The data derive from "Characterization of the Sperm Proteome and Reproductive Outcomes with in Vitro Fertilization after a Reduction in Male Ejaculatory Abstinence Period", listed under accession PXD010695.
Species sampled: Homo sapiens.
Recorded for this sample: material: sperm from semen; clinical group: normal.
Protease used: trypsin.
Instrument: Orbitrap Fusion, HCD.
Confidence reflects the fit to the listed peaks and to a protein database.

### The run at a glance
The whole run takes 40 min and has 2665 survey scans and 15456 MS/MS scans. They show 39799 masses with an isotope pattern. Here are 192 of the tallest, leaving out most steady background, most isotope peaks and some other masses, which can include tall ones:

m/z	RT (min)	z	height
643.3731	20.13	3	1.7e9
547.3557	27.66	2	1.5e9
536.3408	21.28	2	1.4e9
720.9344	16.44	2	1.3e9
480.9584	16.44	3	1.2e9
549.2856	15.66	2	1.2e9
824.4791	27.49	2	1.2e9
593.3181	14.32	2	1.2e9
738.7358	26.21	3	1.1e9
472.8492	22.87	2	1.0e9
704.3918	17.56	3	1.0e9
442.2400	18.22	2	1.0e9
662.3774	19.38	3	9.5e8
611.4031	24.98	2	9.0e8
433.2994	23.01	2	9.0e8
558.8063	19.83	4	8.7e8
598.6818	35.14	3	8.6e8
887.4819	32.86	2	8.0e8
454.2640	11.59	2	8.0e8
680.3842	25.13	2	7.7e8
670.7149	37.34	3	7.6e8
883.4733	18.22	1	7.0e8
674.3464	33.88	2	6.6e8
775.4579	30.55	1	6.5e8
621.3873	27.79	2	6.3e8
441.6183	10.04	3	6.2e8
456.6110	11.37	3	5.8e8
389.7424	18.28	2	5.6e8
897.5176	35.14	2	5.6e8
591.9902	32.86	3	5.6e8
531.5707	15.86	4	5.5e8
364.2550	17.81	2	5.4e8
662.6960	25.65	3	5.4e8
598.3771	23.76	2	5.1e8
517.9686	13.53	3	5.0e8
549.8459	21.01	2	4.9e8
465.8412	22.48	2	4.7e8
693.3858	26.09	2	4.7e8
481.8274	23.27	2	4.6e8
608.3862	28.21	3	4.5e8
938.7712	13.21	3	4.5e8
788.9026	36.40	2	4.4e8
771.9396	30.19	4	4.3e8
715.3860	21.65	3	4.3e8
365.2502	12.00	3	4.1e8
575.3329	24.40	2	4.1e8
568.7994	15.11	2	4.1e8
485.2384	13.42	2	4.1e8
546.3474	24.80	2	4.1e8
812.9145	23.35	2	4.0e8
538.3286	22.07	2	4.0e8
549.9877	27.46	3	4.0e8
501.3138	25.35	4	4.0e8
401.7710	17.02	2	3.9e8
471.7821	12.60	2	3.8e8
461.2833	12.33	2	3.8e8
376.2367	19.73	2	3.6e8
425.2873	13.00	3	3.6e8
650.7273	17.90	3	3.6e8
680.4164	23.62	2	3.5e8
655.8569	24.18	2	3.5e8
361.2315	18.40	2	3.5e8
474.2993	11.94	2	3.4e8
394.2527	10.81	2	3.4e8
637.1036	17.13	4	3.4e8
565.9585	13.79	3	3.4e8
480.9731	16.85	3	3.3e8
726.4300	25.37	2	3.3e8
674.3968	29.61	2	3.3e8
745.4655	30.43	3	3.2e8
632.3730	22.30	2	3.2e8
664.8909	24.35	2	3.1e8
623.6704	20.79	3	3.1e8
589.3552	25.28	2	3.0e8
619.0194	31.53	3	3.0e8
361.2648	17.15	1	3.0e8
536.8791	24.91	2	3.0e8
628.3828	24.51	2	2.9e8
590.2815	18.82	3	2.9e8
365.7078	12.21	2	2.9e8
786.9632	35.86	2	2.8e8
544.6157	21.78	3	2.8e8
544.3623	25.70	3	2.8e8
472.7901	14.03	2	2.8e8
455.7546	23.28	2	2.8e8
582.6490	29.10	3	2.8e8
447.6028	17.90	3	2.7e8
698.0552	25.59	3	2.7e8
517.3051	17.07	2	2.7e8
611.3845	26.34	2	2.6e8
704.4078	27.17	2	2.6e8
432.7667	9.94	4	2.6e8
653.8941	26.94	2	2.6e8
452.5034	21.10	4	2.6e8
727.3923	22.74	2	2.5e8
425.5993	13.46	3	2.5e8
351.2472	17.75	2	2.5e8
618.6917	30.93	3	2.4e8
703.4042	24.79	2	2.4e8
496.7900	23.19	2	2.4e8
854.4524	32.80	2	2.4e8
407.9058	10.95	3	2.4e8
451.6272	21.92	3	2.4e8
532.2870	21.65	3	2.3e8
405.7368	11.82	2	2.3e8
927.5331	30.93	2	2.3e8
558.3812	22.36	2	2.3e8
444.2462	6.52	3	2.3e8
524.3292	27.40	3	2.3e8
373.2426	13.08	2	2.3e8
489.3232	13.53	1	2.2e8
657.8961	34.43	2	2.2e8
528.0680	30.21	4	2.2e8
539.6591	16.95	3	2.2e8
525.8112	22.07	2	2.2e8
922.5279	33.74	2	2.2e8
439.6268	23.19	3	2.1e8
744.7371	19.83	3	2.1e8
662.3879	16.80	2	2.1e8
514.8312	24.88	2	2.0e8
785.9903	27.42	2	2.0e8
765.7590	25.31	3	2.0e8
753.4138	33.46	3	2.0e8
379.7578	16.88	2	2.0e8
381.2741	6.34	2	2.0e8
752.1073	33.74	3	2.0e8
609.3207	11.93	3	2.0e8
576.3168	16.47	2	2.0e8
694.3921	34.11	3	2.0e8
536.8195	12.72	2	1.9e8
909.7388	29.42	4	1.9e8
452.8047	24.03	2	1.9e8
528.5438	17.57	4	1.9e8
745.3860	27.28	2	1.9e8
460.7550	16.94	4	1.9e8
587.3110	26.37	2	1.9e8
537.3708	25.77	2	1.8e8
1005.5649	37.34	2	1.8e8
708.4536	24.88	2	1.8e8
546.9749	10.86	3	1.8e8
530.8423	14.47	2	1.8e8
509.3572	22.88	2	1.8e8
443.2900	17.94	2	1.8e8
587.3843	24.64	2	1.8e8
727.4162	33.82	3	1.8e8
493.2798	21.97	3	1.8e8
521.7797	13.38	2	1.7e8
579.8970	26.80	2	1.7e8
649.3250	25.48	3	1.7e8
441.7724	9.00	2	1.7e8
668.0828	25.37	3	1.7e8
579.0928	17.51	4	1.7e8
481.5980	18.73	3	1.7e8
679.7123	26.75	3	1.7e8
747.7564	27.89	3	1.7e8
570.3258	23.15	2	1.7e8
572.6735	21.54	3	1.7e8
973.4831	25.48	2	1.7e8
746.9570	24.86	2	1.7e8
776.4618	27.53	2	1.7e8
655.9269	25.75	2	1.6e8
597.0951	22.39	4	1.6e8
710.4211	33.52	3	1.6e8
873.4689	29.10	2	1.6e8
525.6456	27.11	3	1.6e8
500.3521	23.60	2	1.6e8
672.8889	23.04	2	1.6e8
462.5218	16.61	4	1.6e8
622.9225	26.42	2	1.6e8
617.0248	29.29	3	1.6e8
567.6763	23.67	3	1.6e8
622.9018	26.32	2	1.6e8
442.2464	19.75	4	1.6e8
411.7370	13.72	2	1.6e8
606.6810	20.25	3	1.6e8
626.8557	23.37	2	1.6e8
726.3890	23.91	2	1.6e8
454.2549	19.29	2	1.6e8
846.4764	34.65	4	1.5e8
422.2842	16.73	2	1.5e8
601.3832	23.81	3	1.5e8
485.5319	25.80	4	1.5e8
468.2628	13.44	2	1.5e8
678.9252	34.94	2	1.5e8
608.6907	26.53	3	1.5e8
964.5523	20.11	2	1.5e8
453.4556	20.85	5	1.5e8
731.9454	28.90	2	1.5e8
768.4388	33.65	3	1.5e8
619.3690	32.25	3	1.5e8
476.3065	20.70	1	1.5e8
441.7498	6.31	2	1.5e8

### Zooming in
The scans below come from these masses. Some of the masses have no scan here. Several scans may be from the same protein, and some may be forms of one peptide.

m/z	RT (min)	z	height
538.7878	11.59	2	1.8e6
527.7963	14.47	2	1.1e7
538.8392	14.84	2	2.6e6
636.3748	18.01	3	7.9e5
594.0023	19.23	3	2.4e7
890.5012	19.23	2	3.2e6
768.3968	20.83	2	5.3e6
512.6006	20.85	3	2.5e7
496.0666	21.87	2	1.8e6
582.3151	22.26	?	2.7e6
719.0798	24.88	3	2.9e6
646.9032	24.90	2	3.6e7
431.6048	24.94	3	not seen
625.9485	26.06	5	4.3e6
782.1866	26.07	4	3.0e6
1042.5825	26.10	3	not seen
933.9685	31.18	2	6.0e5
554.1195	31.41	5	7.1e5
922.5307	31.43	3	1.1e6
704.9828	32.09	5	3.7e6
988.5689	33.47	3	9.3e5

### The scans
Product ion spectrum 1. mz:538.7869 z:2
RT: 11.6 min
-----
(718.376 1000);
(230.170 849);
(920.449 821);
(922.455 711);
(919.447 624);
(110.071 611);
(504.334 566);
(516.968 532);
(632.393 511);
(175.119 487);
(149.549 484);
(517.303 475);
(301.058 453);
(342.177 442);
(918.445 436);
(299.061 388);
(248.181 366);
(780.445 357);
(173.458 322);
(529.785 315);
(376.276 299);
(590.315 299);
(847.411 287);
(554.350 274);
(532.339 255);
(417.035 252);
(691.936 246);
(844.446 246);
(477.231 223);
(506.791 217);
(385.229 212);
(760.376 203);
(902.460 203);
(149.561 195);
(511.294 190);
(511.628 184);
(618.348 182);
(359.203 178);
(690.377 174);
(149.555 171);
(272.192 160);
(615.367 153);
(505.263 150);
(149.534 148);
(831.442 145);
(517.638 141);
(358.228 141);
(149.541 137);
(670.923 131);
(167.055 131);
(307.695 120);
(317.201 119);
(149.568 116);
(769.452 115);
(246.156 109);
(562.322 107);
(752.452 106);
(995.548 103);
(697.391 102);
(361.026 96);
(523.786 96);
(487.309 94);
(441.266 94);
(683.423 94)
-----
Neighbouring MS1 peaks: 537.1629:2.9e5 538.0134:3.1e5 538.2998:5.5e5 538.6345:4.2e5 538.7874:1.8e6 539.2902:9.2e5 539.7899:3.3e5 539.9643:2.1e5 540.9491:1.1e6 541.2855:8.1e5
Annotated peaks:
  175.119 y(1)
  230.170 whole tag
  317.201 b(1)
  342.177 y(3)-NH3
  359.203 y(3)
  477.231 b(2)
  529.785 prec-H2O²⁺
  562.322 a(3)
  590.315 b(3)
  690.377 a(4)
  718.376 b(4)
  760.376 y(6)
  902.460 b(6)
ID: [TMT6plex]-SC[Carbamidomethyl]LQPSR, 0.90

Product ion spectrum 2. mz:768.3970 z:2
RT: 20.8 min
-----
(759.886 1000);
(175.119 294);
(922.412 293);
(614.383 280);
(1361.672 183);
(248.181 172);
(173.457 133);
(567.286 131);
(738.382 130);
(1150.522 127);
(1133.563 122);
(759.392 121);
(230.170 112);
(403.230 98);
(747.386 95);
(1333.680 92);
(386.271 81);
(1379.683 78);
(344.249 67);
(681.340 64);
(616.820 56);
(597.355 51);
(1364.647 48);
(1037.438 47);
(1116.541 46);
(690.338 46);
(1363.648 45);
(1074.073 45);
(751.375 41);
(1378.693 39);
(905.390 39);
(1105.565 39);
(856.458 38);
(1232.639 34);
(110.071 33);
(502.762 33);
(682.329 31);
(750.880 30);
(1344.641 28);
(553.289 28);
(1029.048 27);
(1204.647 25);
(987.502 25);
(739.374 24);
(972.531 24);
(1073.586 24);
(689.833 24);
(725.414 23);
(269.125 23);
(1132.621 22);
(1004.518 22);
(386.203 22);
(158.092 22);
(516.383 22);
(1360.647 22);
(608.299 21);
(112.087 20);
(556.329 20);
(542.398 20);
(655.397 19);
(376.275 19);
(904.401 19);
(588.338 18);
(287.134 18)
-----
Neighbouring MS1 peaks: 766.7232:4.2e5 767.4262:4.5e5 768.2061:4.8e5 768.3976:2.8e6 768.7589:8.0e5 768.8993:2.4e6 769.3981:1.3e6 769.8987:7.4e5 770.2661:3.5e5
Annotated peaks:
  112.087 Imm-R-NH3
  158.092 y(1)-NH3
  175.119 y(1)
  230.170 whole tag
  287.134 y(2)-NH3
  386.203 y(3)-NH3
  386.271 b(1)
  403.230 y(3)
  502.762 b(6)²⁺
  567.286 b(7)²⁺
  597.355 b(3)-NH3
  614.383 b(3)
  616.820 b(8)²⁺
  681.340 b(9)²⁺
  725.414 b(4)-NH3
  759.392 prec-H2O²⁺
  759.886 prec-NH3²⁺
  856.458 b(5)-NH3
  904.401 y(7)-H2O
  905.390 y(7)-NH3
  922.412 y(7)
  987.502 b(6)-NH3
  1004.518 b(6)
  1037.438 y(8)
  1105.565 a(7)
  1116.541 b(7)-NH3
  1133.563 b(7)
  1150.522 y(9)
  1232.639 b(8)
  1333.680 a(9)
  1344.641 b(9)-NH3
  1361.672 b(9)
ID: [TMT6plex]-RLDQMMEVER, 0.99

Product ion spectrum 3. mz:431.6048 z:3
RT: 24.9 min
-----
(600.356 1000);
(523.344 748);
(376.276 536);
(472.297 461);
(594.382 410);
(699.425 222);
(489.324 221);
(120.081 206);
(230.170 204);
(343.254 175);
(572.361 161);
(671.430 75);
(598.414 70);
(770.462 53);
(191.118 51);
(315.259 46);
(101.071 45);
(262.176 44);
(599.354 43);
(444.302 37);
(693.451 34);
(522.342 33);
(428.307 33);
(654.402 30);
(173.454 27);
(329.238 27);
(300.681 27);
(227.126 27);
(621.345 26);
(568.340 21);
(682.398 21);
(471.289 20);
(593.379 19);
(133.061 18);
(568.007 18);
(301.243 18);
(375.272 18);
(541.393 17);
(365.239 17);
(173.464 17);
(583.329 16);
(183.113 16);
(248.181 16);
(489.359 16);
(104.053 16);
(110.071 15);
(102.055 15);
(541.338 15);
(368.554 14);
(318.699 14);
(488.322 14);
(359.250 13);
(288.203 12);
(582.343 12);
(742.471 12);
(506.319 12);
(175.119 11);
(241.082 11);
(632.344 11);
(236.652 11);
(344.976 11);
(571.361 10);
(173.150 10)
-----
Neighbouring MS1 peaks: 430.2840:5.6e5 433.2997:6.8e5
Annotated peaks:
  101.071 Imm-Q
  102.055 Imm-E
  120.081 Imm-F
  230.170 whole tag
  262.176 y(2)²⁺
  315.259 a(1)
  343.254 b(1)
  359.250 y(1)-NH3
  376.276 y(1)
  444.302 a(2)
  472.297 b(2)
  506.319 y(2)-NH3
  523.344 y(2)
  572.361 a(3)
  582.343 b(3)-H2O
  583.329 b(3)-NH3
  594.382 y(3)
  600.356 b(3)
  671.430 a(4)
  682.398 b(4)-NH3
  693.451 y(4)
  699.425 b(4)
  742.471 a(5)
  770.462 b(5)
ID: [TMT6plex]-LEQVAFK[TMT6plex], 0.99

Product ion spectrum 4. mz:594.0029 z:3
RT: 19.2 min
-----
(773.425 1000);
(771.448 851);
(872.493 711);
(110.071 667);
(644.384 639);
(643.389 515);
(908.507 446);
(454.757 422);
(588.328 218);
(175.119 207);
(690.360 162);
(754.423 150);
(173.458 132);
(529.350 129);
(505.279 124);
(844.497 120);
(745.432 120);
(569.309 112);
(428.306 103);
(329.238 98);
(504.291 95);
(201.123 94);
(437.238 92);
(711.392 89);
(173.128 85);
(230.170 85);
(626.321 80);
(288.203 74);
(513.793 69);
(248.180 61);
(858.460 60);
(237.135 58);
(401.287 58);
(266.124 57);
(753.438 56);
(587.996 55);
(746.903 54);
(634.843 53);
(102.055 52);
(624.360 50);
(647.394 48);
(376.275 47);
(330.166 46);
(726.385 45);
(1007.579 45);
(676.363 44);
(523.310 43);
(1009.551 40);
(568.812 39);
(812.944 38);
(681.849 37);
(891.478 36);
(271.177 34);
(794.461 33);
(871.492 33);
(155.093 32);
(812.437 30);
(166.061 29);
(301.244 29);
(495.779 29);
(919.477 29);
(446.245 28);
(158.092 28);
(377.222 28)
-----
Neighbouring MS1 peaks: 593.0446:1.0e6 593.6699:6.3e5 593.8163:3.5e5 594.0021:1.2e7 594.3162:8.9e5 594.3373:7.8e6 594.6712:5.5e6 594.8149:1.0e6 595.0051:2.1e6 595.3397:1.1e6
Annotated peaks:
  102.055 Imm-E
  110.071 Imm-H
  158.092 y(1)-NH3
  173.128 internal VT-CO
  175.119 y(1)
  201.123 internal VT
  230.170 whole tag
  237.135 internal VH
  266.124 internal HQ
  271.177 y(2)-NH3
  288.203 y(2)
  301.244 a(1)
  329.238 b(1)
  401.287 y(3)
  428.306 b(2)
  446.245 y(7)-NH3²⁺
  454.757 y(7)²⁺
  495.779 y(8)-NH3²⁺
  504.291 y(8)²⁺
  505.279 b(7)²⁺
  529.350 b(3)
  568.812 y(9)²⁺
  569.309 b(8)²⁺
  587.996 prec-H2O³⁺
  588.328 prec-NH3³⁺
  643.389 y(5)
  644.384 b(4)
  681.849 b(10)-NH3²⁺
  690.360 b(10)²⁺
  726.385 y(12)²⁺
  745.432 a(5)
  746.903 b(11)²⁺
  754.423 y(6)-NH3
  771.448 y(6)
  773.425 b(5)
  844.497 a(6)
  872.493 b(6)
  891.478 y(7)-NH3
  908.507 y(7)
  1007.579 y(8)
  1009.551 b(7)
ID: [TMT6plex]-VVTDEVHQNQILR, 0.99

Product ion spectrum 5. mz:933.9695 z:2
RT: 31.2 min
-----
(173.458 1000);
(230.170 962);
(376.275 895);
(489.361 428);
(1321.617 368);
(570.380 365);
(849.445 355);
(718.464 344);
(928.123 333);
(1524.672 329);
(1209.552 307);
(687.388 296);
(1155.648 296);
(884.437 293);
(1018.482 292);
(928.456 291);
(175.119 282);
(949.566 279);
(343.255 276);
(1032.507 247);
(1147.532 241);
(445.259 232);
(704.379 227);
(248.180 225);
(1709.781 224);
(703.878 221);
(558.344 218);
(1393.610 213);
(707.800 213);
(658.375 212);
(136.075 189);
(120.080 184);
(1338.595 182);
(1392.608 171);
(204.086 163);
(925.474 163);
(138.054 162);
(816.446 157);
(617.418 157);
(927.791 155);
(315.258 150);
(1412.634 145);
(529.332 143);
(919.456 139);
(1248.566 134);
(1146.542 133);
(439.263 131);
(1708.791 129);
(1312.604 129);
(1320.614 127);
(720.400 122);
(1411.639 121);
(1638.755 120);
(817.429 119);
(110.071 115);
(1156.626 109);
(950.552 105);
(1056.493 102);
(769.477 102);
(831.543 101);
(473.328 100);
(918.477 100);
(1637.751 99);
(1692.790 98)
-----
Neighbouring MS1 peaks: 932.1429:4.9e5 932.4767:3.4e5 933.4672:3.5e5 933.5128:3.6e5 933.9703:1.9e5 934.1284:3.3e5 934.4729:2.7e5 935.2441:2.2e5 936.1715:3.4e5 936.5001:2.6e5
Annotated peaks:
  136.075 Imm-Y
  175.119 y(1)
  230.170 whole tag
  315.258 a(1)
  343.255 b(1)
  439.263 y(4)-NH3
  529.332 b(2)
  658.375 b(3)
  720.400 y(6)
  849.445 y(7)
  1018.482 b(7)
  1147.532 b(8)
  1209.552 y(11)
  1248.566 b(9)
  1338.595 y(12)
  1393.610 b(10)-H2O
  1411.639 b(10)
  1412.634 b(10)+i
  1524.672 y(13)
ID: [TMT6plex]-LWEGMGDETYPLAR, 0.99

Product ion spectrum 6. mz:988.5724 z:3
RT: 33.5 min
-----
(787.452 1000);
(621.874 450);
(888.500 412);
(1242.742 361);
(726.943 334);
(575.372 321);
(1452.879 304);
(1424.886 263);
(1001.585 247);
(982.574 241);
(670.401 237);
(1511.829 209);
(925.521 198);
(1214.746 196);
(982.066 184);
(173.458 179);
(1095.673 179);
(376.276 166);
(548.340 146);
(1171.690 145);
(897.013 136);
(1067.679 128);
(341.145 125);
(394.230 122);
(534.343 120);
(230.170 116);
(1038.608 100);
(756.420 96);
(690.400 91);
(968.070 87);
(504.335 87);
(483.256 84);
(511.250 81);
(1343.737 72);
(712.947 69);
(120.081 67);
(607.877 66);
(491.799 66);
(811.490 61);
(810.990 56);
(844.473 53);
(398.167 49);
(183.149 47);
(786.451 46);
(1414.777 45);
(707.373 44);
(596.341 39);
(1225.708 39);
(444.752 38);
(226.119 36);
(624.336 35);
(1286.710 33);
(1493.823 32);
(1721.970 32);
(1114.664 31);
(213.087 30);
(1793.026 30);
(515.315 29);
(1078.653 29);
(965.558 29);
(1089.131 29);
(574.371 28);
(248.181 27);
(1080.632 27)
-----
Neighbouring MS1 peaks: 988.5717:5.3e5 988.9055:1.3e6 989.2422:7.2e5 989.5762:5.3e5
Annotated peaks:
  120.081 Imm-F
  213.087 internal PD
  226.119 internal PAG
  230.170 whole tag
  341.145 internal PAGD
  376.276 y(1)
  394.230 y(5)²⁺
  398.167 internal PAGDG
  444.752 y(6)²⁺
  491.799 b(7)²⁺
  504.335 y(2)
  511.250 internal PAGDGL
  515.315 b(2)
  548.340 b(8)²⁺
  575.372 y(3)
  621.874 b(9)²⁺
  670.401 b(10)²⁺
  690.400 y(4)
  726.943 b(11)²⁺
  756.420 y(13)²⁺
  787.452 y(5)
  810.990 b(13)²⁺
  811.490 b(13)²⁺+i
  888.500 y(6)
  897.013 b(15)²⁺
  925.521 b(16)²⁺
  965.558 b(7)-NH3
  982.066 b(17)²⁺
  982.574 b(17)²⁺+i
  1001.585 y(7)
  1038.608 b(18)²⁺
  1067.679 a(8)
  1078.653 b(8)-NH3
  1089.131 b(19)²⁺
  1095.673 b(8)
  1114.664 y(8)
  1171.690 y(9)
  1214.746 a(9)
  1225.708 b(9)-NH3
  1242.742 b(9)
  1286.710 y(10)
  1343.737 y(11)
  1414.777 y(12)
  1424.886 a(11)
  1452.879 b(11)
  1493.823 y(13)-H2O
  1511.829 y(13)
  1721.970 y(15)
  1793.026 b(15)
ID: [TMT6plex]-ERPISLGIFPLPAGDGLLTPDAQK[TMT6plex], 0.95

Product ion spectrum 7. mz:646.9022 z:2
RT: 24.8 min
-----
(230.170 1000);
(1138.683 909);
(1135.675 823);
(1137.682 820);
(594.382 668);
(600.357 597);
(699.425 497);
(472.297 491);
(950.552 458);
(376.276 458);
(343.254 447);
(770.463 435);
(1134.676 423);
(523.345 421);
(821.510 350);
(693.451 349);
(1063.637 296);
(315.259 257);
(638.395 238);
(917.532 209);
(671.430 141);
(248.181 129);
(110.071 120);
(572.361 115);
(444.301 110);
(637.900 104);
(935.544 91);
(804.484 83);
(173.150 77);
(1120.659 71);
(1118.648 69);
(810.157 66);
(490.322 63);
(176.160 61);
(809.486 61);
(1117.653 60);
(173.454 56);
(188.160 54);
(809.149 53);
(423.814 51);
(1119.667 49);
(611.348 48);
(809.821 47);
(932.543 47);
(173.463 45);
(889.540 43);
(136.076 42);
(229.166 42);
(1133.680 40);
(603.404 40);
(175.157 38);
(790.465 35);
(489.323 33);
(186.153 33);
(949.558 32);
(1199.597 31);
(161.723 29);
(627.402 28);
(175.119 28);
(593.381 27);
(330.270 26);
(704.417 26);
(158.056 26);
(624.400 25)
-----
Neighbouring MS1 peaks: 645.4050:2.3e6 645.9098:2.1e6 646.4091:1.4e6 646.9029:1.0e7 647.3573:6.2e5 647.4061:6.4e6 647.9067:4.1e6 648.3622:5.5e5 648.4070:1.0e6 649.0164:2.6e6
The same neutral mass as scan 3, at another charge and at about the same time. Recurring here: that scan's b(2), b(3), b(4), b(5), y(1), y(2), y(3) and y(4).
Annotated peaks:
  230.170 whole tag
  315.259 a(1)
  343.254 b(1)
  376.276 y(1)
  444.301 a(2)
  472.297 b(2)
  523.345 y(2)
  572.361 a(3)
  594.382 y(3)
  600.357 b(3)
  637.900 prec-H2O²⁺
  638.395 prec-NH3²⁺
  671.430 a(4)
  693.451 y(4)
  699.425 b(4)
  770.463 b(5)
  804.484 y(5)-NH3
  821.510 y(5)
  889.540 a(6)
  917.532 b(6)
  932.543 y(6)-H2O
  950.552 y(6)
ID: [TMT6plex]-LEQVAFK[TMT6plex], 0.99

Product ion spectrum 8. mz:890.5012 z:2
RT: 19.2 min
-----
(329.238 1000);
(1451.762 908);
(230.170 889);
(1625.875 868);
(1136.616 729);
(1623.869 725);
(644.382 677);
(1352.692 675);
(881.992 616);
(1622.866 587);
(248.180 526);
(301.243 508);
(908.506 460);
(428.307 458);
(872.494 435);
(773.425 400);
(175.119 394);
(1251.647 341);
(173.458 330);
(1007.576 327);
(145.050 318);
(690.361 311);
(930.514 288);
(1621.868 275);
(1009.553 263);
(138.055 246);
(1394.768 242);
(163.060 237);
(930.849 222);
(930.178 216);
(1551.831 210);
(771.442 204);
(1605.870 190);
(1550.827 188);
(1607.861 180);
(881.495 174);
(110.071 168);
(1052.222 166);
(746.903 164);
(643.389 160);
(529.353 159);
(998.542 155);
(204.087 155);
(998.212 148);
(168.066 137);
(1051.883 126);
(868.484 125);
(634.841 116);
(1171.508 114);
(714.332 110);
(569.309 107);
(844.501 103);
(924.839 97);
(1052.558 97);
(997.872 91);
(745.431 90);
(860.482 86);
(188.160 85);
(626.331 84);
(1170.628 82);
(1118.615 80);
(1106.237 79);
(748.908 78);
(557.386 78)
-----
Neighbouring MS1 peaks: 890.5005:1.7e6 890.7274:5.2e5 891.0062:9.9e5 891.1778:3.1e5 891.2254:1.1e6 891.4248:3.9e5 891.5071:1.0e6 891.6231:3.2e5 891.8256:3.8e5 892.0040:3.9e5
Same neutral mass as scan 4, at another charge and at about the same time. Shared peaks include scan 4's b(8)²⁺, b(10)²⁺, b(11)²⁺, y(1), y(5), y(6), y(7) and y(8).
Annotated peaks:
  110.071 Imm-H
  175.119 y(1)
  230.170 whole tag
  301.243 a(1)
  329.238 b(1)
  428.307 b(2)
  529.353 b(3)
  569.309 b(8)²⁺
  626.331 b(9)²⁺
  643.389 y(5)
  644.382 b(4)
  690.361 b(10)²⁺
  745.431 a(5)
  746.903 b(11)²⁺
  771.442 y(6)
  773.425 b(5)
  844.501 a(6)
  872.494 b(6)
  881.495 prec-H2O²⁺
  881.992 prec-NH3²⁺
  908.506 y(7)
  1007.576 y(8)
  1009.553 b(7)
  1118.615 y(9)-H2O
  1136.616 y(9)
  1251.647 b(9)
  1352.692 y(11)
  1451.762 y(12)
  1605.870 b(12)
ID: [TMT6plex]-VVTDEVHQNQILR, 0.99

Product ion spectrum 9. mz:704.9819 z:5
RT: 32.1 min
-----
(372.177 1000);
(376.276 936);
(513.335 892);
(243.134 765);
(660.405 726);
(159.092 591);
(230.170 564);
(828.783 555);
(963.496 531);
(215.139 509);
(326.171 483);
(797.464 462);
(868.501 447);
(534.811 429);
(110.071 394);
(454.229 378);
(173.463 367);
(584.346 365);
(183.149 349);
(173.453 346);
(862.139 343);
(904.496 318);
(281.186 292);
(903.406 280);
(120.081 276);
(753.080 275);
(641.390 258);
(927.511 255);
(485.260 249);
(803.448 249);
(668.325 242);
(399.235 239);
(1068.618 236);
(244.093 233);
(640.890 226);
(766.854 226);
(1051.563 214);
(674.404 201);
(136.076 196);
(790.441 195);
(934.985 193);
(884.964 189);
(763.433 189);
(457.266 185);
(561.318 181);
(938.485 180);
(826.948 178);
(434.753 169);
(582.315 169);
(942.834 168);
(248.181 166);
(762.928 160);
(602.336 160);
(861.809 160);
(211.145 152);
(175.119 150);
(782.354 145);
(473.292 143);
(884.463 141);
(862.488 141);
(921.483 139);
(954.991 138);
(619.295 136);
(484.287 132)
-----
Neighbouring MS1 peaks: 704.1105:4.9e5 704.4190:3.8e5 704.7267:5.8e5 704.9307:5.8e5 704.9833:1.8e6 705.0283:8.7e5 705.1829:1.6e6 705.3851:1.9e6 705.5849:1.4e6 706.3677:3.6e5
Annotated peaks:
  110.071 Imm-H
  120.081 Imm-F
  183.149 internal IP-CO
  211.145 internal IP
  215.139 a(2)
  230.170 whole tag
  243.134 b(2)
  244.093 internal DQ
  326.171 internal PLD
  372.177 b(3)
  376.276 y(1)
  399.235 y(4)²⁺
  434.753 y(5)²⁺
  454.229 internal PLDQ
  457.266 a(4)
  473.292 internal DK[TMT6plex]
  484.287 y(6)²⁺
  485.260 b(4)
  513.335 y(2)
  534.811 y(7)²⁺
  582.315 b(5)
  584.346 y(8)²⁺
  602.336 internal DK[TMT6plex]E
  640.890 y(9)²⁺
  641.390 y(9)²⁺+i
  660.405 y(3)
  668.325 internal PLDQVD
  790.441 y(16)³⁺
  797.464 y(4)
  828.783 y(17)³⁺
  861.809 y(18)³⁺
  862.139 y(18)³⁺+i
  868.501 y(5)
  904.496 y(19)³⁺
  938.485 b(8)
  942.834 y(20)³⁺
  1068.618 y(7)
ID: IEEIPLDQVDIDK[TMT6plex]ENEMLVTVAHFHK[TMT6plex], 0.99

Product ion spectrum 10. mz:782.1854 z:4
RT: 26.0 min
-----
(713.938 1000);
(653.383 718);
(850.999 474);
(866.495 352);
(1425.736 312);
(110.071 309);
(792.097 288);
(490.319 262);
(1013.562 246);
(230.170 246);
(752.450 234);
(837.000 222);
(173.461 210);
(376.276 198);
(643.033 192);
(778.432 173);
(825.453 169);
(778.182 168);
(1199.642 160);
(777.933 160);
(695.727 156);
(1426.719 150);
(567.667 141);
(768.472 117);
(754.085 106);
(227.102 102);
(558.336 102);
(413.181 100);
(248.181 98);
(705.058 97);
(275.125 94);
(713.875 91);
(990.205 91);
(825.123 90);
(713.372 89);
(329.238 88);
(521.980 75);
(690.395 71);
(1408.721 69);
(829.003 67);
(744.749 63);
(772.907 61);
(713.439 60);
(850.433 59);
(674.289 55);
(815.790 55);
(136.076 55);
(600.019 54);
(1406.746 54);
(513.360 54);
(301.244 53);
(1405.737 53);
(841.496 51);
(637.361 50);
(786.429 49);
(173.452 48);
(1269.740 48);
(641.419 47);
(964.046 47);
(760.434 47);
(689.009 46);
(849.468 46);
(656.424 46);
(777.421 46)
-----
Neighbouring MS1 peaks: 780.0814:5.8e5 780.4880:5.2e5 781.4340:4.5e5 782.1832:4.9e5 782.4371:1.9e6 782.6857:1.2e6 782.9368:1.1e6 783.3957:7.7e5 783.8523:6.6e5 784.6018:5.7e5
Annotated peaks:
  110.071 Imm-H
  136.076 Imm-Y
  227.102 internal PE
  230.170 whole tag
  275.125 internal HH
  301.244 a(1)
  329.238 b(1)
  376.276 y(1)
  413.181 internal PEW
  490.319 y(2)
  513.360 b(3)
  521.980 b(10)³⁺
  567.667 b(11)³⁺
  600.019 b(12)³⁺
  641.419 b(4)
  643.033 b(13)³⁺
  653.383 y(3)
  656.424 b(8)²⁺
  674.289 internal PEWFN
  705.058 b(14)³⁺
  713.372 y(9)²⁺
  713.875 y(9)²⁺+i
  713.938 b(9)²⁺
  752.450 y(4)
  754.085 b(15)³⁺
  777.933 prec-NH3⁴⁺
  778.182 prec-NH3⁴⁺+i
  778.432 prec-NH3⁴⁺+2i
  792.097 b(16)³⁺
  825.123 b(17)³⁺
  825.453 b(17)³⁺+i
  841.496 b(6)
  849.468 y(5)-NH3
  850.433 y(11)²⁺
  850.999 b(11)²⁺
  866.495 y(5)
  964.046 b(13)²⁺
  1013.562 y(6)
  1199.642 y(7)
  1408.721 y(9)-NH3
  1425.736 y(9)
ID: [TMT6plex]-VALQAEK[TMT6plex]LDHHPEWFNVYNK[TMT6plex], 0.99

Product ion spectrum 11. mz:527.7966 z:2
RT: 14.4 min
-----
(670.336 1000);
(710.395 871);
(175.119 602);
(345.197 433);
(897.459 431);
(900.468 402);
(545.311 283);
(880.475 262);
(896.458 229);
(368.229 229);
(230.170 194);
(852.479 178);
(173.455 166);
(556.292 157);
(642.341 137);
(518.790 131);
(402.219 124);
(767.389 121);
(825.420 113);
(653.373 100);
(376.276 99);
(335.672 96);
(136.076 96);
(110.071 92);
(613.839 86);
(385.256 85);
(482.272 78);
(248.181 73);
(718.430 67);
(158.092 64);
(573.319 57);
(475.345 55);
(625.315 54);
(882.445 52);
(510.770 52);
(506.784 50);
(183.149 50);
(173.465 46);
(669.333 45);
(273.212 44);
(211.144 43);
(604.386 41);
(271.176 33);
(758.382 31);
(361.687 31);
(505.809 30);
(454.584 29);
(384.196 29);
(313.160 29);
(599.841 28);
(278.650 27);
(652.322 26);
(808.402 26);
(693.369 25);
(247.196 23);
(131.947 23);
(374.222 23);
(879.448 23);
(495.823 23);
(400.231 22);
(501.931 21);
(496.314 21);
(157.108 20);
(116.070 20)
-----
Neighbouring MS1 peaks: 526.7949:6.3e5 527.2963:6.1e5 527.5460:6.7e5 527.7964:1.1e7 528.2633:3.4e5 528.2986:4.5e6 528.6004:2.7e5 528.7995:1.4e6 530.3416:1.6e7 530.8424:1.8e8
Annotated peaks:
  157.108 y(1)-H2O
  158.092 y(1)-NH3
  175.119 y(1)
  183.149 internal PL-CO
  211.144 internal PL
  230.170 whole tag
  271.176 y(2)-NH3
  345.197 b(1)
  368.229 y(3)-NH3
  374.222 a(2)
  385.256 y(3)
  402.219 b(2)
  482.272 y(4)-NH3
  518.790 prec-H2O²⁺
  556.292 b(4)
  642.341 a(5)
  652.322 b(5)-H2O
  653.373 y(6)
  670.336 b(5)
  693.369 y(7)-NH3
  710.395 y(7)
  767.389 b(6)
  852.479 a(7)
  880.475 b(7)
ID: [TMT6plex]-DGPGNPLR, 0.99

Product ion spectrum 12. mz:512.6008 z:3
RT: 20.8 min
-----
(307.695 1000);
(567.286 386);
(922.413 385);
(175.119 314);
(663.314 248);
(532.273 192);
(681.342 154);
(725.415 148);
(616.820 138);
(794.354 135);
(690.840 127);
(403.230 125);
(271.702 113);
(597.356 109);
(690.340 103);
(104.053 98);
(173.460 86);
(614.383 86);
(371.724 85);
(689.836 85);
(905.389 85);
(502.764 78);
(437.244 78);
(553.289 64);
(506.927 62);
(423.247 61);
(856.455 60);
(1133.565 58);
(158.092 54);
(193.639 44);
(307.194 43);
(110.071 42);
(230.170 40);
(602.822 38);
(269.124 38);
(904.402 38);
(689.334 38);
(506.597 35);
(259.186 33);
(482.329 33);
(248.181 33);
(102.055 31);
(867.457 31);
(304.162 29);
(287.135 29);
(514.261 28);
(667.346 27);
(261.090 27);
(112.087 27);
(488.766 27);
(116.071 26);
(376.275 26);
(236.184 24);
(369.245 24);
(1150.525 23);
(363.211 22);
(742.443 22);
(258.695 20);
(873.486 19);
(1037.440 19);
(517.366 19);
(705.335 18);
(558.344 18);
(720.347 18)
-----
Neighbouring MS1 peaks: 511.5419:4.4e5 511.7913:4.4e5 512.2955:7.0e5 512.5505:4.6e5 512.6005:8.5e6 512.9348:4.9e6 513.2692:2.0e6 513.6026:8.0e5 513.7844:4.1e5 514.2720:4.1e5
The same neutral mass as scan 2, in a different charge state and at about the same time. The peaks in common include that scan's b(7)²⁺, b(8)²⁺, b(9)²⁺, y(1), y(3), y(7), y(8) and y(9).
Annotated peaks:
  102.055 Imm-E
  104.053 Imm-M
  112.087 Imm-R-NH3
  158.092 y(1)-NH3
  175.119 y(1)
  193.639 b(1)²⁺
  230.170 whole tag
  261.090 internal ME
  287.135 y(2)-NH3
  304.162 y(2)
  307.695 b(3)²⁺
  363.211 b(4)-NH3²⁺
  371.724 b(4)²⁺
  403.230 y(3)
  437.244 b(5)²⁺
  482.329 b(2)-NH3
  502.764 b(6)²⁺
  506.597 prec-H2O³⁺
  506.927 prec-NH3³⁺
  514.261 y(4)-H2O
  532.273 y(4)
  567.286 b(7)²⁺
  597.356 b(3)-NH3
  614.383 b(3)
  616.820 b(8)²⁺
  663.314 y(5)
  681.342 b(9)²⁺
  725.415 b(4)-NH3
  742.443 b(4)
  794.354 y(6)
  856.455 b(5)-NH3
  873.486 b(5)
  904.402 y(7)-H2O
  905.389 y(7)-NH3
  922.413 y(7)
  1037.440 y(8)
  1133.565 b(7)
  1150.525 y(9)
ID: [TMT6plex]-RLDQMMEVER, 0.99

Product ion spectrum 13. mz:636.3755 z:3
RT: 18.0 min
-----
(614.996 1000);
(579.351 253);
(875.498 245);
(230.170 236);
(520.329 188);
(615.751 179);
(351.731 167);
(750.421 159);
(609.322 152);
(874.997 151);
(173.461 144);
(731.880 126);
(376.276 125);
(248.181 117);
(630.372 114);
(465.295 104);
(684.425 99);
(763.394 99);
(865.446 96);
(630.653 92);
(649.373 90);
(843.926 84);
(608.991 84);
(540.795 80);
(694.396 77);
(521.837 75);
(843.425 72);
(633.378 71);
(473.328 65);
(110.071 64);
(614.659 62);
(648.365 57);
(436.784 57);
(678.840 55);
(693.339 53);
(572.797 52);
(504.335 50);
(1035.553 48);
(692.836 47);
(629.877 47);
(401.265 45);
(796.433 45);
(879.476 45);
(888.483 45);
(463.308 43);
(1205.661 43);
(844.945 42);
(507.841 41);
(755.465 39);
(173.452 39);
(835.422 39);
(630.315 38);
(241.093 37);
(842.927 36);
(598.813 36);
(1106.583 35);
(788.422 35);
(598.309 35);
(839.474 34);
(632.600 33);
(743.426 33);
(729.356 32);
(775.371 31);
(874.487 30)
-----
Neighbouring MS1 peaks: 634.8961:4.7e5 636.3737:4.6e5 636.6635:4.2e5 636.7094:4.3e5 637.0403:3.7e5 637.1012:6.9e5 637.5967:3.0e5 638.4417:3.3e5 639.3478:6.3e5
Annotated peaks:
  230.170 whole tag
  351.731 b(2)²⁺
  376.276 y(1)
  401.265 b(3)²⁺
  436.784 b(4)²⁺
  463.308 y(2)
  465.295 b(5)²⁺
  520.329 y(3)
  521.837 b(6)²⁺
  579.351 b(7)²⁺
  629.877 b(8)²⁺
  630.372 prec-H2O³⁺
  649.373 y(4)
  694.396 b(9)²⁺
  750.421 y(5)
  865.446 y(6)
  1035.553 y(8)
  1106.583 y(9)
  1205.661 y(10)
ID: [TMT6plex]-K[TMT6plex]DVAGLDTEGSK[TMT6plex], 0.99

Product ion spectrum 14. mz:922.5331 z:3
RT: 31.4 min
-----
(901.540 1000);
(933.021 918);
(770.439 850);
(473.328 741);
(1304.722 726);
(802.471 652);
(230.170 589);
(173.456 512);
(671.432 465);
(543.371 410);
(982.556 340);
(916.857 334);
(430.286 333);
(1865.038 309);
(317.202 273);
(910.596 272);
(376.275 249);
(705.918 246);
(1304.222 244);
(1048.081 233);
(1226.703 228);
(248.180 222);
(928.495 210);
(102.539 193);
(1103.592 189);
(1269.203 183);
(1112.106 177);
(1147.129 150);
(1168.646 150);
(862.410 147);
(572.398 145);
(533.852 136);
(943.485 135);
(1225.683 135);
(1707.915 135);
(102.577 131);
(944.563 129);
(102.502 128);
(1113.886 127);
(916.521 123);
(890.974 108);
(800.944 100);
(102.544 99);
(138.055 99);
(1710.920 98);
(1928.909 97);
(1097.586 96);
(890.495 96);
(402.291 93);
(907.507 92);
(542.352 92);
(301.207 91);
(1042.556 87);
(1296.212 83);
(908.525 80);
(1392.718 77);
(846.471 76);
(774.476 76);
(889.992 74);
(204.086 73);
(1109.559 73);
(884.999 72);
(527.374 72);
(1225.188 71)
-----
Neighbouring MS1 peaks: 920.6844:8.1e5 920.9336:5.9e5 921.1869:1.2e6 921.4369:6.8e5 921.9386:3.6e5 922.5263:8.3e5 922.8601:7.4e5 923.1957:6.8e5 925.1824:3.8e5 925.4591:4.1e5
Annotated peaks:
  230.170 whole tag
  317.202 b(1)
  376.275 y(1)
  402.291 a(2)
  430.286 b(2)
  473.328 y(2)
  533.852 y(7)²⁺
  543.371 b(3)
  572.398 y(3)
  671.432 b(4)
  705.918 y(11)²⁺
  770.439 y(12)²⁺
  774.476 a(5)
  802.471 b(5)
  901.540 b(6)
  910.596 y(6)
  916.521 prec-H2O³⁺
  916.857 prec-NH3³⁺
  928.495 b(15)²⁺
  933.021 y(15)²⁺
  982.556 y(16)²⁺
  1048.081 y(17)²⁺
  1097.586 b(18)²⁺
  1103.592 y(18)-NH3²⁺
  1112.106 y(18)²⁺
  1147.129 b(19)²⁺
  1168.646 y(19)²⁺
  1225.188 y(20)²⁺
  1225.683 y(20)²⁺+i
  1226.703 b(9)
  1865.038 y(15)
ID: [TMT6plex]-SLLQMVPLDEGASERPLQVPK[TMT6plex], 0.90

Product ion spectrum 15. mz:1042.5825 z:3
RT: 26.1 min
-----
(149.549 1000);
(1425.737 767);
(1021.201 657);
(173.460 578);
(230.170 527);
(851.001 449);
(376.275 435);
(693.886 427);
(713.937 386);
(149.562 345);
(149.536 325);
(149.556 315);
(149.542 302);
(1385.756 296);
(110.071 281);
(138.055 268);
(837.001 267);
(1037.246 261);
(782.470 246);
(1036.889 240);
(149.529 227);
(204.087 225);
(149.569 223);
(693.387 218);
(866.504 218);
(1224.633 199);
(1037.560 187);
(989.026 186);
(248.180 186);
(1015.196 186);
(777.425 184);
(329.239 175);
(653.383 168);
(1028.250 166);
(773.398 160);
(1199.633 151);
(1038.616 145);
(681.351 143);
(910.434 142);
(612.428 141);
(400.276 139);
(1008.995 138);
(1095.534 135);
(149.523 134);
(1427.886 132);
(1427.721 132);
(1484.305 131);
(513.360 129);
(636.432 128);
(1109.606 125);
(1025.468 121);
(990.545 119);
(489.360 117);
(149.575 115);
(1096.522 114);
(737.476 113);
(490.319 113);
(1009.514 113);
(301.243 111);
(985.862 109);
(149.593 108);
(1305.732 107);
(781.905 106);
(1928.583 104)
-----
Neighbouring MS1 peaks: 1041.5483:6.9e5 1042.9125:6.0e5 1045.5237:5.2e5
Same neutral mass as scan 10, in a different charge state and at about the same time. Recurring here: scan 10's b(3), b(9)²⁺, b(11)²⁺, y(1), y(2), y(3), y(7) and y(9).
Annotated peaks:
  110.071 Imm-H
  230.170 whole tag
  301.243 a(1)
  329.239 b(1)
  376.275 y(1)
  400.276 b(2)
  490.319 y(2)
  513.360 b(3)
  653.383 y(3)
  713.937 b(9)²⁺
  781.905 y(10)²⁺
  782.470 b(10)²⁺
  851.001 b(11)²⁺
  1199.633 y(7)
  1425.737 y(9)
ID: [TMT6plex]-VALQAEK[TMT6plex]LDHHPEWFNVYNK[TMT6plex], 0.90

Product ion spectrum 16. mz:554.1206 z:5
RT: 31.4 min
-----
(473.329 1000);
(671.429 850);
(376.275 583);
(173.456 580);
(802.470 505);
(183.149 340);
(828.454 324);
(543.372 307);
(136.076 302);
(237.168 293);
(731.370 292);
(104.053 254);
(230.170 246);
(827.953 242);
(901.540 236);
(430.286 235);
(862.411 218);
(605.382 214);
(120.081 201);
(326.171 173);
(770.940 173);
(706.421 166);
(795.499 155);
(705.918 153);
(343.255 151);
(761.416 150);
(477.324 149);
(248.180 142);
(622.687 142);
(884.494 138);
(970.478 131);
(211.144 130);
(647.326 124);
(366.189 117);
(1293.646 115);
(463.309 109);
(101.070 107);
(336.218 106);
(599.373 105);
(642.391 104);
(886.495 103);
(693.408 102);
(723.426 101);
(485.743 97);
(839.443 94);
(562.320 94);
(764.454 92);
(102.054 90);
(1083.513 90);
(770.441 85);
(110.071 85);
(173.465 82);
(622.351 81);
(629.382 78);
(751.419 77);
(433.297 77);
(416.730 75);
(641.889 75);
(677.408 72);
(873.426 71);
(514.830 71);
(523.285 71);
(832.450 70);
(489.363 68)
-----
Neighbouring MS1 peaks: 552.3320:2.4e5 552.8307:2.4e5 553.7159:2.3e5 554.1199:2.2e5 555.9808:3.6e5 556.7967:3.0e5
Annotated peaks:
  101.070 Imm-Q
  102.054 Imm-E
  104.053 Imm-M
  183.149 internal PL-CO
  211.144 internal PL
  230.170 whole tag
  237.168 y(2)²⁺
  326.171 internal PLD
  376.275 y(1)
  430.286 b(2)
  473.329 y(2)
  543.372 b(3)
  622.351 y(15)³⁺
  622.687 y(15)³⁺+i
  641.889 y(9)²⁺
  642.391 y(9)²⁺+i
  671.429 b(4)
  677.408 y(10)²⁺
  705.918 y(11)²⁺
  706.421 y(11)²⁺+i
  770.441 y(12)²⁺
  770.940 y(12)²⁺+i
  802.470 b(5)
  827.953 y(13)²⁺
  828.454 y(13)²⁺+i
  884.494 y(14)²⁺
  901.540 b(6)
ID: [TMT6plex]-SLLQMVPLDEGASERPLQVPK[TMT6plex] selected as M+1, 0.99

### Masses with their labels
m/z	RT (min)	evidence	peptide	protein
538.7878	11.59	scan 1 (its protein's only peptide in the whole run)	[TMT6plex]-SC[Carbamidomethyl]LQPSR	ANTXRL (rests on one peptide)
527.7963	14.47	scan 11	[TMT6plex]-DGPGNPLR	USP7
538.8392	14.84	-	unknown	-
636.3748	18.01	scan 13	[TMT6plex]-K[TMT6plex]DVAGLDTEGSK[TMT6plex]	SPAG9
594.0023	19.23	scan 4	[TMT6plex]-VVTDEVHQNQILR	CFAP144P1
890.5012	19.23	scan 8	[TMT6plex]-VVTDEVHQNQILR	CFAP144P1
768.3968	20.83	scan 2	[TMT6plex]-RLDQMMEVER	CFAP45
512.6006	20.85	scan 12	[TMT6plex]-RLDQMMEVER	CFAP45
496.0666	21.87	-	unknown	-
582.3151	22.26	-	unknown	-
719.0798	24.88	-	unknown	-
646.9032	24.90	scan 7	[TMT6plex]-LEQVAFK[TMT6plex]	CFAP45
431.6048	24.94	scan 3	[TMT6plex]-LEQVAFK[TMT6plex]	CFAP45
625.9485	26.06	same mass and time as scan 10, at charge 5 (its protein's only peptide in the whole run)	[TMT6plex]-VALQAEK[TMT6plex]LDHHPEWFNVYNK[TMT6plex]	PCBD1 (rests on one peptide)
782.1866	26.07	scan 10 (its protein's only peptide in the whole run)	[TMT6plex]-VALQAEK[TMT6plex]LDHHPEWFNVYNK[TMT6plex]	PCBD1 (rests on one peptide)
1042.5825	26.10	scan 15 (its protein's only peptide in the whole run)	[TMT6plex]-VALQAEK[TMT6plex]LDHHPEWFNVYNK[TMT6plex]	PCBD1 (rests on one peptide)
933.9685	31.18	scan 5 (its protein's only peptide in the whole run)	[TMT6plex]-LWEGMGDETYPLAR	DGKE (rests on one peptide)
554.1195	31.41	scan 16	[TMT6plex]-SLLQMVPLDEGASERPLQVPK[TMT6plex] selected as M+1	OCRL
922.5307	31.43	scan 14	[TMT6plex]-SLLQMVPLDEGASERPLQVPK[TMT6plex]	OCRL
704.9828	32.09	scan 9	IEEIPLDQVDIDK[TMT6plex]ENEMLVTVAHFHK[TMT6plex]	USP7
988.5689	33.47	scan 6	[TMT6plex]-ERPISLGIFPLPAGDGLLTPDAQK[TMT6plex]	SPAG9

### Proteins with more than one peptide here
- Scans 2, 3, 7 and 12: 2 peptides of Cilia- and flagella-associated protein 45 (CFAP45, Q9UL16). These scans cover residues 227-236 and 425-431 of its 551 residues.
- Scans 6 and 13: 2 peptides of C-Jun-amino-terminal kinase-interacting protein 4 (SPAG9, O60271). These scans cover residues 199-222 and 714-725 of its 1321 residues.
- Scans 9 and 11: 2 peptides of Ubiquitin carboxyl-terminal hydrolase 7 (USP7, Q93009). These scans cover residues 847-854 and 972-997 of its 1102 residues.